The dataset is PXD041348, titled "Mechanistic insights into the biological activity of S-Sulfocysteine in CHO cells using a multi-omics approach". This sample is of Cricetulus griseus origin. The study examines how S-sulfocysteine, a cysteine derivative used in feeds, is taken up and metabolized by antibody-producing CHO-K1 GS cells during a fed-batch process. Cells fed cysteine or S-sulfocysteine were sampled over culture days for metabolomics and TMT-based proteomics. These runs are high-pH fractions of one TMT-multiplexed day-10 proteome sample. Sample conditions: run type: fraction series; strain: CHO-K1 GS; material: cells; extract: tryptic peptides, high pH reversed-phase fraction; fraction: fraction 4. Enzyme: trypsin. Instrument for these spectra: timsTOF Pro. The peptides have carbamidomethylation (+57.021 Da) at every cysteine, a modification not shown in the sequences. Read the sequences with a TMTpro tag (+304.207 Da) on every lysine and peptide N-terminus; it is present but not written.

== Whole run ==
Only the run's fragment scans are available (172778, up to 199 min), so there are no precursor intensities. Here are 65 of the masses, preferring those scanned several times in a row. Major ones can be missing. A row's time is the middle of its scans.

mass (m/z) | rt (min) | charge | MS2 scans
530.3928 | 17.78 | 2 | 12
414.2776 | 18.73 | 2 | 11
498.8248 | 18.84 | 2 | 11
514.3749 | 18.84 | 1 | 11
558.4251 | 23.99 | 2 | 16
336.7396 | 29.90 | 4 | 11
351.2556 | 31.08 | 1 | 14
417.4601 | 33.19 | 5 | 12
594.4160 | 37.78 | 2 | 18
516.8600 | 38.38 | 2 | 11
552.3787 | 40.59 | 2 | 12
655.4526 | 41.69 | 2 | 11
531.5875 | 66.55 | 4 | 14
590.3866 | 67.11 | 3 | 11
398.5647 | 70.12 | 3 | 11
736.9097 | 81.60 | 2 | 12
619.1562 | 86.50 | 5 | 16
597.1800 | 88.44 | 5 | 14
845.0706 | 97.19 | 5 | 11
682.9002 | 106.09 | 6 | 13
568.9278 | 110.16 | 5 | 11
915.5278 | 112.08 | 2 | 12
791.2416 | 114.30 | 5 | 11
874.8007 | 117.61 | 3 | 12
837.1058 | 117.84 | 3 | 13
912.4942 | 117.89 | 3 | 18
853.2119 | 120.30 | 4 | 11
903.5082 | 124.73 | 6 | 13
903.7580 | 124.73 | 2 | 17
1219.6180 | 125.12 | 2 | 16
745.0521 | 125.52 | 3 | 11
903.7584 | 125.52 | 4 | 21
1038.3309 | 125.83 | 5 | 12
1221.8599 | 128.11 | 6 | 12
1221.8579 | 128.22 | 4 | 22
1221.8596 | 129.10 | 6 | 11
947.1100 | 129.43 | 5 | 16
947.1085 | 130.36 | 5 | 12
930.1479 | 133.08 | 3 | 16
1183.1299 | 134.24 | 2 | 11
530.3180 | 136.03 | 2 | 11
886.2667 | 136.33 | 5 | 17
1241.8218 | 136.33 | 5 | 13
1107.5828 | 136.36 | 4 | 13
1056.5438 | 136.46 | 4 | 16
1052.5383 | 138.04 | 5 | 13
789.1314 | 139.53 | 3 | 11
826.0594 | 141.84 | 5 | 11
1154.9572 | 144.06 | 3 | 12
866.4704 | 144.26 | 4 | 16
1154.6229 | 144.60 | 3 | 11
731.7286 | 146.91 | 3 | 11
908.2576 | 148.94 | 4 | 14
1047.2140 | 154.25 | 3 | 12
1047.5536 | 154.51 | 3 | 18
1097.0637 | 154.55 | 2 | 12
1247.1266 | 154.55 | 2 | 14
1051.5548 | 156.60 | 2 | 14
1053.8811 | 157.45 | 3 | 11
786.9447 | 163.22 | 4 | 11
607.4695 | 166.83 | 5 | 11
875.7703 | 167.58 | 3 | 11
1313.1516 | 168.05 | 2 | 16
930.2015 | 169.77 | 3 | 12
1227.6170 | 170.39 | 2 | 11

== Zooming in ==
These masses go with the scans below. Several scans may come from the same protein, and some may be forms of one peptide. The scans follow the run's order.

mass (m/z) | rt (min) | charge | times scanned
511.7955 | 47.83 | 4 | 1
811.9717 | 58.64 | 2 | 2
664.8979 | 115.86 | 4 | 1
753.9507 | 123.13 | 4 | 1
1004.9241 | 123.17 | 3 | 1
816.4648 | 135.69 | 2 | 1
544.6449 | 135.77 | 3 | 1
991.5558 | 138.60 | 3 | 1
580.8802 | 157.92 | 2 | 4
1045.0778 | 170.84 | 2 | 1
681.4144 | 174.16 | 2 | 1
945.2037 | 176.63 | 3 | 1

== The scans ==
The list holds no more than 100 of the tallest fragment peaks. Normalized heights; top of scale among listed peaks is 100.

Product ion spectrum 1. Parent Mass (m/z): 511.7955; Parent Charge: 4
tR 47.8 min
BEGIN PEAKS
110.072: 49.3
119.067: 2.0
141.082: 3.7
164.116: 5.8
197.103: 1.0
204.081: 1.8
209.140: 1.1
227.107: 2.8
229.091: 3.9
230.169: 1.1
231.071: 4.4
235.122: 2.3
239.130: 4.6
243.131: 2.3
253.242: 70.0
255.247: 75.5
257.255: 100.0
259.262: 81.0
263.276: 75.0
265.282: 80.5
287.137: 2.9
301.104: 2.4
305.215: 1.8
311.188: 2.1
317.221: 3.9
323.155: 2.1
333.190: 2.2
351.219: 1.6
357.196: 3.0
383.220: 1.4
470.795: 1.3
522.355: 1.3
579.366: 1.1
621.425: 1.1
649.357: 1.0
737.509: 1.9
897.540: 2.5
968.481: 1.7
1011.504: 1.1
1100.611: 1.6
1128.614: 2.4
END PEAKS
Candidate: KCACASHVAK
Estimated probability: 90%
Protein: Drebrin (H671_3g8828, A0A061IAS8)
Fragment matches:
y2: 522.36
y3: 621.43
b1: 737.51
b2: 897.54
b4: 1128.61
a4: 1100.61
Imm-H: 110.07
whole tag: 305.22

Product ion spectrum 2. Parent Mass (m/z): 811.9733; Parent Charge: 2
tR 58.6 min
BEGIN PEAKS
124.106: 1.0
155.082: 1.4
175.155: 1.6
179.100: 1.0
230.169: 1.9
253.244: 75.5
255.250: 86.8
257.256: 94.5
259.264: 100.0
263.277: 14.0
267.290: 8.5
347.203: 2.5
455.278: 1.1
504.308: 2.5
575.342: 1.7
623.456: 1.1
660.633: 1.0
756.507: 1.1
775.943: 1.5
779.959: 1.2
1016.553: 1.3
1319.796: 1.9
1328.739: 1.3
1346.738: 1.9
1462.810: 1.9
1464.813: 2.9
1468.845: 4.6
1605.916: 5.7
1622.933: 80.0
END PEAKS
Candidate: unassigned

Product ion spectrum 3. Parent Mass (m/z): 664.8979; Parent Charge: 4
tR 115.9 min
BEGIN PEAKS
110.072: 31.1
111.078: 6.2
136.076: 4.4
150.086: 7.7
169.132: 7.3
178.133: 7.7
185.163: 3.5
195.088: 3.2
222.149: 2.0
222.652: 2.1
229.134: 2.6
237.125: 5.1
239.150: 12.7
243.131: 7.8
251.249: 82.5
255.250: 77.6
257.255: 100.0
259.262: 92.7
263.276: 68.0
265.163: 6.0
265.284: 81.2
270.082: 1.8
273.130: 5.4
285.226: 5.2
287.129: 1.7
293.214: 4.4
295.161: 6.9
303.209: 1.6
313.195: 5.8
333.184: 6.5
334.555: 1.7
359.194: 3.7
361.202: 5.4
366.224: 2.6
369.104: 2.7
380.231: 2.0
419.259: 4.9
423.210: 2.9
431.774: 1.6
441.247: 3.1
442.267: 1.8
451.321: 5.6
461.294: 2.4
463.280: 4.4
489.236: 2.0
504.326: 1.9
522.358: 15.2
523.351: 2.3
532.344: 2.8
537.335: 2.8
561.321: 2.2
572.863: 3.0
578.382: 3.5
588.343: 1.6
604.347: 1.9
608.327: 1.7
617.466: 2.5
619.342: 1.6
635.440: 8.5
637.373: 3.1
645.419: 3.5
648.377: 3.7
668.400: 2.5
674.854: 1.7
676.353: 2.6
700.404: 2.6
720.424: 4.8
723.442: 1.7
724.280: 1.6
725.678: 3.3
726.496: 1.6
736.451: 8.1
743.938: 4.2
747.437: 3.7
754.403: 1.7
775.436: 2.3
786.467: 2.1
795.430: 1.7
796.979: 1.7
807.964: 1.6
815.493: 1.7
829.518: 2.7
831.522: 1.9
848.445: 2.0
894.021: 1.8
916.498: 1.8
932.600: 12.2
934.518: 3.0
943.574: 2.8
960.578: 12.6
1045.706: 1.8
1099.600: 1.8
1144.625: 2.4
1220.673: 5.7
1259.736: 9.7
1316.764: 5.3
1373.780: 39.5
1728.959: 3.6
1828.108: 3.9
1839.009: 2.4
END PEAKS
Candidate: RFGVPVIADGGIQNVGHIAK
Estimated probability: 99%
Protein: Inosine-5'-monophosphate dehydrogenase 2 (IMPDH2, P12269)
Fragment matches:
y1: 451.32
y2: 522.36
y3: 635.44
y5: 829.52
b6: 960.58
b7++: 537.34
b8++: 572.86
b9: 1259.74
b10: 1316.76
b11: 1373.78
b12++: 743.94
b13++: 807.96
b14: 1728.96
b3-NH3: 648.38
b4-NH3: 747.44
b6-NH3: 943.57
b16-NH3++: 934.52
a6: 932.60
Imm-H: 110.07

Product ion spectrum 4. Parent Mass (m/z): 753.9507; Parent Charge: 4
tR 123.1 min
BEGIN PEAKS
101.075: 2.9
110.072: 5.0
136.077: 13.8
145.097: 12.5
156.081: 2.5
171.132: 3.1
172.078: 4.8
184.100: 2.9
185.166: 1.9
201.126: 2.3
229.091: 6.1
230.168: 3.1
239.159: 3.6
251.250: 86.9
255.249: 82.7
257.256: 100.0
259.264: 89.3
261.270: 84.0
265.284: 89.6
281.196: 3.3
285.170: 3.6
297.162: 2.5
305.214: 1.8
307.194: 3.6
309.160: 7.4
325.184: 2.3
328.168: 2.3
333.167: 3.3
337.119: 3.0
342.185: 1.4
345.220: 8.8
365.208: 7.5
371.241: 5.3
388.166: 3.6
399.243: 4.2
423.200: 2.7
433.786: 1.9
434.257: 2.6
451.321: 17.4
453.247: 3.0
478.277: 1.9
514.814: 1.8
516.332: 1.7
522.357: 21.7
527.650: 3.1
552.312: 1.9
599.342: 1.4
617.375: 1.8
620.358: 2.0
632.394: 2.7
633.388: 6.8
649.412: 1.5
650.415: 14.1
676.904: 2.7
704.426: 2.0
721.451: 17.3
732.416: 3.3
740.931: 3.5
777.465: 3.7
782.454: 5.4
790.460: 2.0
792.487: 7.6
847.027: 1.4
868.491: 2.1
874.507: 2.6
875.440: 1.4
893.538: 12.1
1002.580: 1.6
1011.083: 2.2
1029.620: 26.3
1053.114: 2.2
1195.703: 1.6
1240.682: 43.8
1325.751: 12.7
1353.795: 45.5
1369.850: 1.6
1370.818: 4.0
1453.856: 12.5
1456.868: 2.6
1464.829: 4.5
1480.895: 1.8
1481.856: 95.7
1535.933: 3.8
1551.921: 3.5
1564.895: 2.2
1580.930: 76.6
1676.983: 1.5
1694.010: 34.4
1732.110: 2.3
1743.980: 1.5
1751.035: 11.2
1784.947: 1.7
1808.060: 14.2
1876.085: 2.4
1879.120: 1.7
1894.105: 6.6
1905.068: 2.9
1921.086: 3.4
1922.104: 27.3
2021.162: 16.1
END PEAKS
Candidate: EKYPNLQVIGGNVVTAAQAK
Estimated probability: 99%
Protein: Inosine-5'-monophosphate dehydrogenase 2 (IMPDH2, P12269)
Fragment matches:
y1: 451.32
y2: 522.36
y3: 650.42
y4: 721.45
y5: 792.49
y6: 893.54
b1: 434.26
b2++: 433.79
b3: 1029.62
b6: 1353.80
b7: 1481.86
b8: 1580.93
b9: 1694.01
b10: 1751.04
b11: 1808.06
b12: 1922.10
b13: 2021.16
b13++: 1011.08
y3-NH3: 633.39
y4-NH3: 704.43
b7-NH3: 1464.83
b8-NH3++: 782.45
b9-NH3: 1676.98
b12-NH3: 1905.07
b13-NH3++: 1002.58
a7: 1453.86
a12: 1894.11
int GGN: 229.09
int PNL: 325.18
int PNLQ: 453.25
int PNLQV: 552.31
Imm-Y: 136.08
whole tag: 305.21

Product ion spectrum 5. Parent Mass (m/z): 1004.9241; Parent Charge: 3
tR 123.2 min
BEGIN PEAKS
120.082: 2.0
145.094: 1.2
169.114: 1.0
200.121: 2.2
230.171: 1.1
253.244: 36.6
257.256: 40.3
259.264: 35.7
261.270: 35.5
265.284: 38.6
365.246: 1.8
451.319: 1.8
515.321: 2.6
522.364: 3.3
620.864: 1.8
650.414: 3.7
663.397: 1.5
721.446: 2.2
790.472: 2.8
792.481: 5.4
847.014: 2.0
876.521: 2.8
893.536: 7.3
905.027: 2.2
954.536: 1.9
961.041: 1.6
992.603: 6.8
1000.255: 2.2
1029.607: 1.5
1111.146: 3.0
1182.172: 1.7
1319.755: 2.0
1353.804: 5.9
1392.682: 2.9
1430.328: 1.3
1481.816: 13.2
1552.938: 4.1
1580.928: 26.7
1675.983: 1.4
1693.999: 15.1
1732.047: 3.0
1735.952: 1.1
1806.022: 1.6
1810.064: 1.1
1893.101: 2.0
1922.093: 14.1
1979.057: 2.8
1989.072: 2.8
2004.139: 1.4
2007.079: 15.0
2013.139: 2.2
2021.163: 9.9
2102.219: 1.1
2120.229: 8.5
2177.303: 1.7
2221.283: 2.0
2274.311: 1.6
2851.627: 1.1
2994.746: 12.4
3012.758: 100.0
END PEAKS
The same neutral mass as scan 4, at another charge and at about the same time. Shared peaks include scan 4's b12, b13, y1, y2, y3, y4, y5 and y6.
Candidate: EKYPNLQVIGGNVVTAAQAK
Estimated probability: 99%
Protein: Inosine-5'-monophosphate dehydrogenase 2 (IMPDH2, P12269)
Fragment matches:
y1: 451.32
y2: 522.36
y3: 650.41
y4: 721.45
y5: 792.48
y6: 893.54
y7: 992.60
y11: 1319.76
b3: 1029.61
b3++: 515.32
b5++: 620.86
b6: 1353.80
b8: 1580.93
b9: 1694.00
b12: 1922.09
b13: 2021.16
b14: 2120.23
b15: 2221.28
b15++: 1111.15
b17++: 1182.17
y6-NH3: 876.52
b9-H2O: 1675.98
b13-NH3: 2004.14
b14-H2O: 2102.22
b16-H2O: 2274.31
a8: 1552.94
precursor: 3012.76

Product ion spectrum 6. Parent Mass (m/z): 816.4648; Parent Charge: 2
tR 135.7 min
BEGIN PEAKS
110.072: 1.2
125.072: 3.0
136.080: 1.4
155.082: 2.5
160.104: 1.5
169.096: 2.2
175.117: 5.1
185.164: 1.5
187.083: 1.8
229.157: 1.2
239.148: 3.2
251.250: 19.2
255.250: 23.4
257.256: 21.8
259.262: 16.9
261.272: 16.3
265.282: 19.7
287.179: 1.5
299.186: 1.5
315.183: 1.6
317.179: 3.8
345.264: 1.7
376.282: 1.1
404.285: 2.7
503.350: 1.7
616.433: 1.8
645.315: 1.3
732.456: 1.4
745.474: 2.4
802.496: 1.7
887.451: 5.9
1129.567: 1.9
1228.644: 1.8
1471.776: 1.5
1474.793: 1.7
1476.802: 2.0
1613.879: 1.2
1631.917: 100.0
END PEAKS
Candidate: VVLEGPAPWGFR
Estimated probability: 90%
Protein: Drebrin (H671_3g8828, A0A061IAS8)
Fragment matches:
y1: 175.12
y8: 887.45
y10: 1129.57
y11: 1228.64
b1: 404.29
b2: 503.35
b3: 616.43
b4: 745.47
b5: 802.50
y5-NH3: 645.32
a1: 376.28
precursor: 1631.92

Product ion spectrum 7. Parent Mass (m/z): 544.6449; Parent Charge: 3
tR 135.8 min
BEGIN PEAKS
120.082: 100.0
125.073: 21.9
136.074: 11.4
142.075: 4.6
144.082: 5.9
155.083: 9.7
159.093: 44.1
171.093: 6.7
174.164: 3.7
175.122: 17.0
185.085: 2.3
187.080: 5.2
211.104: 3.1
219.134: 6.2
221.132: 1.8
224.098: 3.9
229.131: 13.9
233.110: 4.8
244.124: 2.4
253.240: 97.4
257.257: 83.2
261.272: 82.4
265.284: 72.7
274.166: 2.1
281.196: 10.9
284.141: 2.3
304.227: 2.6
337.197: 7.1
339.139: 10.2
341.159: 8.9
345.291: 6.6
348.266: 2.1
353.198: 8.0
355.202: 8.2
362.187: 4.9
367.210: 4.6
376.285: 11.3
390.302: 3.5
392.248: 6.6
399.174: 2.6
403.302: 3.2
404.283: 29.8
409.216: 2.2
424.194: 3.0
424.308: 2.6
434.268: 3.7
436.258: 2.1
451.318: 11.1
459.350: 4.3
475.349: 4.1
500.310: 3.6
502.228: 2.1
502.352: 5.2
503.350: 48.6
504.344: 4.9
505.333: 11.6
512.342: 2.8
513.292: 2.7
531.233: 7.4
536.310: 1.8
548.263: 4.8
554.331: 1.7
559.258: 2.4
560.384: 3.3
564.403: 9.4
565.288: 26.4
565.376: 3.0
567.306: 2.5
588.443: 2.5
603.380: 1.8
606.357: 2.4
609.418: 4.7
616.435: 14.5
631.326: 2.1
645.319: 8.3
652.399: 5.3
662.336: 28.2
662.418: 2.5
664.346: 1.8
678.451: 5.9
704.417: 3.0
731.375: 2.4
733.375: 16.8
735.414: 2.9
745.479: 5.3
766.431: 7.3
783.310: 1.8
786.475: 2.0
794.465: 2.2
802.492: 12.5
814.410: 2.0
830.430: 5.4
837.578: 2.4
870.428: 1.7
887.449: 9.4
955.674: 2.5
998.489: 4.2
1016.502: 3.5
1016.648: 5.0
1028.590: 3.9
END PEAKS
The same neutral mass as scan 6, at another charge and at about the same time. The peaks in common include scan 6's b1, b2, b3, b4, b5, y1 and y8.
Candidate: VVLEGPAPWGFR
Estimated probability: 99%
Protein: Drebrin (H671_3g8828, A0A061IAS8)
Fragment matches:
y1: 175.12
y4: 565.29
y5: 662.34
y6: 733.38
y7: 830.43
y8: 887.45
y9: 1016.50
b1: 404.28
b2: 503.35
b3: 616.44
b4: 745.48
b5: 802.49
y3-NH3: 362.19
y4-NH3: 548.26
y5-NH3: 645.32
y8-NH3: 870.43
y9-H2O: 998.49
a1: 376.29
a2: 475.35
a3: 588.44
int PWG: 341.16
Imm-F: 120.08
Imm-W: 159.09

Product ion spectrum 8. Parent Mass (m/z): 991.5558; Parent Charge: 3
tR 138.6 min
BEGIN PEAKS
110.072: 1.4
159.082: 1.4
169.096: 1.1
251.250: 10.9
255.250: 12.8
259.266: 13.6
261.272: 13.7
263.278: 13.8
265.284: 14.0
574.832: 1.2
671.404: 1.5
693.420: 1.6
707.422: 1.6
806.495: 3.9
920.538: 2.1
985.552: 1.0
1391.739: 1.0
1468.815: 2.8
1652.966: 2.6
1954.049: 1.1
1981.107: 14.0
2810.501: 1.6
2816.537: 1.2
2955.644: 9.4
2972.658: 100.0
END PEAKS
Candidate: TTTVVNVEGDALGAGILNHLNQK
Estimated probability: 90%
Protein: Amino acid transporter (I79_003849, G3H125)
Fragment matches:
y3: 693.42
y13: 1652.97
y16: 1954.05
b4: 707.42
b5: 806.50
b6: 920.54
b11: 1391.74
precursor-H2O+++: 985.55
precursor: 2972.66
Imm-H: 110.07

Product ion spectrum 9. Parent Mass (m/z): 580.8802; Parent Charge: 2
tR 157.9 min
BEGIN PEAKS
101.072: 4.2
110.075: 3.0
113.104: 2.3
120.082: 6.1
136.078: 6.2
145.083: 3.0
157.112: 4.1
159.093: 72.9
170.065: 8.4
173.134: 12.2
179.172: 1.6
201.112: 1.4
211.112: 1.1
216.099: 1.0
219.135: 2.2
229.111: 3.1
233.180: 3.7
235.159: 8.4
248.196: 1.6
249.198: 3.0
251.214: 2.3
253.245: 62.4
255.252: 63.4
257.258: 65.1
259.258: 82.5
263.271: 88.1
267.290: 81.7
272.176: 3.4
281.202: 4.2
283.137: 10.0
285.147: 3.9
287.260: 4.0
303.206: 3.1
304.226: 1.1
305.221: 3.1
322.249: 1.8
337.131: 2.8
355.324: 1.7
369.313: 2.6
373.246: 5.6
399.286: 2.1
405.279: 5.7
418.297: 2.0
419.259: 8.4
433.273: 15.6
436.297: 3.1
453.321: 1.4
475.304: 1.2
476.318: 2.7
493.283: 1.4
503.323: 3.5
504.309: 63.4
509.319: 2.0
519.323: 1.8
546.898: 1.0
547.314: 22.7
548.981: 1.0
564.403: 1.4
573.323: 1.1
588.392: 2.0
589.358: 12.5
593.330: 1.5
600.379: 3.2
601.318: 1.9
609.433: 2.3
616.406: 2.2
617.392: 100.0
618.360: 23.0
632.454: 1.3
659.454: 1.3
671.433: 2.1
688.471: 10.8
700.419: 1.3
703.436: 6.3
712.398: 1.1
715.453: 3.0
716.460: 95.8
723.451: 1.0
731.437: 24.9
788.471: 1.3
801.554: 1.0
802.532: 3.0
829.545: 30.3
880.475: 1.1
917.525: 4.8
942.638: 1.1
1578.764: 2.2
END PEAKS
Candidate: QALVLLTV
Estimated probability: 95%
Protein: Amino acid transporter (I79_003849, G3H125)
Fragment matches:
y2: 219.14
b1: 433.27
b2: 504.31
b3: 617.39
b4: 716.46
b5: 829.55
b6: 942.64
a1: 405.28
a2: 476.32
a4: 688.47
a5: 801.55
Imm-Q: 101.07

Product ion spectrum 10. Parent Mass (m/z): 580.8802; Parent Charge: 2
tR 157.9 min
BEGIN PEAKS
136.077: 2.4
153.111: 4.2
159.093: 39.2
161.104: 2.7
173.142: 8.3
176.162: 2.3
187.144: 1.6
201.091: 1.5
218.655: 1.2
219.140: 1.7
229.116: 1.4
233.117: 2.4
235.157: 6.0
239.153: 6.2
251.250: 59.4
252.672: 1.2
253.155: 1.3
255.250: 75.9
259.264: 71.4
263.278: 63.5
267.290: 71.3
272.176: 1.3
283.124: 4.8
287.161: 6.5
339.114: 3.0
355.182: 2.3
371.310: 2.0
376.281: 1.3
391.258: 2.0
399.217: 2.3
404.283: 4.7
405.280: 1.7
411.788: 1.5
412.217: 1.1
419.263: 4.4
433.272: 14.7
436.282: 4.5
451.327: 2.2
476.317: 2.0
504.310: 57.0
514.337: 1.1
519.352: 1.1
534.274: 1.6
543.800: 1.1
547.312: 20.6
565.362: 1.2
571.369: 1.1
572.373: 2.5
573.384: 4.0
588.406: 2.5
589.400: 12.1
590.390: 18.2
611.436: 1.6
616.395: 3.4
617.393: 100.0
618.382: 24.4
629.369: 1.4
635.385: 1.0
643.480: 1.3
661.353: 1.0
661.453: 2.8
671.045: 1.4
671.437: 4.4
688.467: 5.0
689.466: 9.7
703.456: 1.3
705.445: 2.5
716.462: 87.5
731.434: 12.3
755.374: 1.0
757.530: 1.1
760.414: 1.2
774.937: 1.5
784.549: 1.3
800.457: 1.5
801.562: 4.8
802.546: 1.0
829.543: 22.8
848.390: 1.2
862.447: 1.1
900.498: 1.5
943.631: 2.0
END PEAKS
The same precursor as scan 9 and at about the same time. Recurring here: scan 9's b1, b2, b3, b4 and b5.
Candidate: QALVLLTV
Estimated probability: 80%
Protein: Amino acid transporter (I79_003849, G3H125), if the peptide is right
Fragment matches:
b1: 433.27
b2: 504.31
b3: 617.39
b4: 716.46
b5: 829.54
a1: 405.28
a2: 476.32
a3: 589.40
a4: 688.47
precursor-NH3++: 572.37

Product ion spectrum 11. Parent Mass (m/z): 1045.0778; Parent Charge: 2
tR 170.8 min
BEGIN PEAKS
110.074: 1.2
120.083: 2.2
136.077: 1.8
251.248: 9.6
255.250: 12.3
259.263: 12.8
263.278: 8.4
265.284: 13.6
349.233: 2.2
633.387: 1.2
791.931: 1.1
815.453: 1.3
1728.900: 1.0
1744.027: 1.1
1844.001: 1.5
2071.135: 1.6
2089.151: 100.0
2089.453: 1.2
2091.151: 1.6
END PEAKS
Candidate: TQVFYLAFPGEMLLR
Estimated probability: 60%
Protein: Amino acid transporter (I79_003849, G3H125), if the peptide is right
Fragment matches:
y7: 815.45
b3: 633.39
precursor: 2089.15
Imm-F: 120.08
Imm-Y: 136.08

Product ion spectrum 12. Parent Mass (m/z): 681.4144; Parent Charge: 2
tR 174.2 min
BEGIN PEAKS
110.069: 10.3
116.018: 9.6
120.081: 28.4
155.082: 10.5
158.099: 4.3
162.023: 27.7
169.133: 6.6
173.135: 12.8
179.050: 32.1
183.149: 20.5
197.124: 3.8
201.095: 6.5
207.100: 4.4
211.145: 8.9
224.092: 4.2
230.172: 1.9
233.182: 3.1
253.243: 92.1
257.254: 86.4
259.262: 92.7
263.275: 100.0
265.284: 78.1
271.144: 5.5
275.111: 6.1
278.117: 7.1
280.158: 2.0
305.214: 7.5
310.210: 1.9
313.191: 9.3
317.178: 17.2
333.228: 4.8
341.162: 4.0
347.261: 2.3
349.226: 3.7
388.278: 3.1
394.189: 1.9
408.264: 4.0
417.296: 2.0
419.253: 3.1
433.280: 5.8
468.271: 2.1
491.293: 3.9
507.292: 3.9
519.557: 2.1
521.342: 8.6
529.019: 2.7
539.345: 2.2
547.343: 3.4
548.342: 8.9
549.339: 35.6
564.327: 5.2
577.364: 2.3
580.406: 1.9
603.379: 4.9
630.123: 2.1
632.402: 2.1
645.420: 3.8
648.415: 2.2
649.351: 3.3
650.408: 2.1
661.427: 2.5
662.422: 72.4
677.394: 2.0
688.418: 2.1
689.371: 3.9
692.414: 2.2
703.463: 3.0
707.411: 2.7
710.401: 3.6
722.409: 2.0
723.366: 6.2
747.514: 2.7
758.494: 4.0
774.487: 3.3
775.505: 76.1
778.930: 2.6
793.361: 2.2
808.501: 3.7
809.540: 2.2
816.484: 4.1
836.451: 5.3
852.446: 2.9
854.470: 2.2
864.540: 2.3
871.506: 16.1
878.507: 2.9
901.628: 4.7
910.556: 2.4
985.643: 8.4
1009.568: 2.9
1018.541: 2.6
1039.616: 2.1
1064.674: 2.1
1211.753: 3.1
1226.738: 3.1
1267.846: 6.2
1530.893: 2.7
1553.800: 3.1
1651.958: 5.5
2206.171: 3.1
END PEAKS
Candidate: MIILPLVVC
Estimated probability: 98%
Protein: Amino acid transporter (I79_003849, G3H125)
Fragment matches:
y1: 179.05
y2: 278.12
b2: 549.34
b3: 662.42
b4: 775.51
b6: 985.64
a1: 408.26
a2: 521.34
a4: 747.51
int PLV: 310.21
whole tag: 305.21

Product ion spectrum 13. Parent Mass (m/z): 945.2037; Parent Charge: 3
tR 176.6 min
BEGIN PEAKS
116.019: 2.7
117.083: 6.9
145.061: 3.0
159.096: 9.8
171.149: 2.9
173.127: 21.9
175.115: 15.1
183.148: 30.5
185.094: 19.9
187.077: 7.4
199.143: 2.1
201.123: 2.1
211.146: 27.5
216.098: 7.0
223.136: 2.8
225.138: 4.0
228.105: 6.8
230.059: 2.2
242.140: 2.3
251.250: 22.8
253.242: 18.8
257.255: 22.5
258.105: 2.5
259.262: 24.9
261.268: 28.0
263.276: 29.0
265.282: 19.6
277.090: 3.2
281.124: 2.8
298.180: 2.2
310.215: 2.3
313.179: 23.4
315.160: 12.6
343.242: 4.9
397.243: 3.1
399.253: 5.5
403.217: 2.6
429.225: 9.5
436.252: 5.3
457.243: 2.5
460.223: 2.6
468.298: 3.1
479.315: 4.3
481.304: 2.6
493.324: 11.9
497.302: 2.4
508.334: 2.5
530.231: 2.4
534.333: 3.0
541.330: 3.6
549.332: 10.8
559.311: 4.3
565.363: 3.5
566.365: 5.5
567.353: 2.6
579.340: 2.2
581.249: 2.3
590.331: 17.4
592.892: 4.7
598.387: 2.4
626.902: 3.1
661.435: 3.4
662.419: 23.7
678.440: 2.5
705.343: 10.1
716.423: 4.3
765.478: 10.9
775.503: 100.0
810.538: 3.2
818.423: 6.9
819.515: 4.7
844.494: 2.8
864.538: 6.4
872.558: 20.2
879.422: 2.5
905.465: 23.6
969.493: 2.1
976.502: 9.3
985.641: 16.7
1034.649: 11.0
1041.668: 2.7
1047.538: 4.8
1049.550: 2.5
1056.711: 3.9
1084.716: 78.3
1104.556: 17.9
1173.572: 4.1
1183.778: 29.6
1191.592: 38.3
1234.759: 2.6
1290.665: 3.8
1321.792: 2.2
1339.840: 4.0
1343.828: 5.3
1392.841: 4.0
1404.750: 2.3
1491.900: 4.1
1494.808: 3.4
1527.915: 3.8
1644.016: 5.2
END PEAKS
Relative to scan 12, the neutral mass is about 1471.78 Da heavier. Recurring here: scan 12's b2, b3, b4 and b6.
Candidate: MIILPLVVCSLVSGAASLDASSLGR
Estimated probability: 99%
Protein: Amino acid transporter (I79_003849, G3H125)
Fragment matches:
y6: 590.33
y7: 705.34
y8: 818.42
y9: 905.47
y10: 976.50
y11: 1047.54
y12: 1104.56
y13: 1191.59
y14: 1290.67
b1: 436.25
b2: 549.33
b3: 662.42
b4: 775.50
b5: 872.56
b6: 985.64
b7: 1084.72
b8: 1183.78
y13-H2O: 1173.57
a7: 1056.71
int SG: 145.06
int VV-CO: 171.15
int SL-CO: 173.13
int VV: 199.14
int SL: 201.12
int SGA: 216.10
int VCSL: 460.22

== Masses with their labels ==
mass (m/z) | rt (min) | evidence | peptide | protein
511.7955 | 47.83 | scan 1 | KCACASHVAK | Drebrin (A0A061IAS8)
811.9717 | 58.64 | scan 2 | unknown | -
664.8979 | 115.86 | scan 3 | RFGVPVIADGGIQNVGHIAK | IMPDH2
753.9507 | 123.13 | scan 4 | EKYPNLQVIGGNVVTAAQAK | IMPDH2
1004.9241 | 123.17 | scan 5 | EKYPNLQVIGGNVVTAAQAK | IMPDH2
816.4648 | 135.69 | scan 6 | VVLEGPAPWGFR | Drebrin (A0A061IAS8)
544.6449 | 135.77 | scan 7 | VVLEGPAPWGFR | Drebrin (A0A061IAS8)
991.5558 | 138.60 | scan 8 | TTTVVNVEGDALGAGILNHLNQK | Amino acid transporter (G3H125)
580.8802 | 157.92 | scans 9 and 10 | QALVLLTV | Amino acid transporter (G3H125)
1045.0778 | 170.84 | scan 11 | TQVFYLAFPGEMLLR (uncertain) | Amino acid transporter (G3H125), if the peptide is right
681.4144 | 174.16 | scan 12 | MIILPLVVC | Amino acid transporter (G3H125)
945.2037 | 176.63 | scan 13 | MIILPLVVCSLVSGAASLDASSLGR | Amino acid transporter (G3H125)

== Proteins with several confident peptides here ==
- Scans 1, 6 and 7: 2 peptides of Drebrin (H671_3g8828, A0A061IAS8). These scans cover residues 6-17 and 537-546 of its 1102 residues.
- Scans 3, 4 and 5: 2 peptides of Inosine-5'-monophosphate dehydrogenase 2 (IMPDH2, P12269). These scans cover residues 292-311 and 356-375 of its 514 residues.
- Scans 8, 9, 12 and 13: 4 peptides of Amino acid transporter (I79_003849, G3H125). These scans cover residues 42-49, 88-112 and 458-480 of its 532 residues. Scans 10 and 11 may belong here too.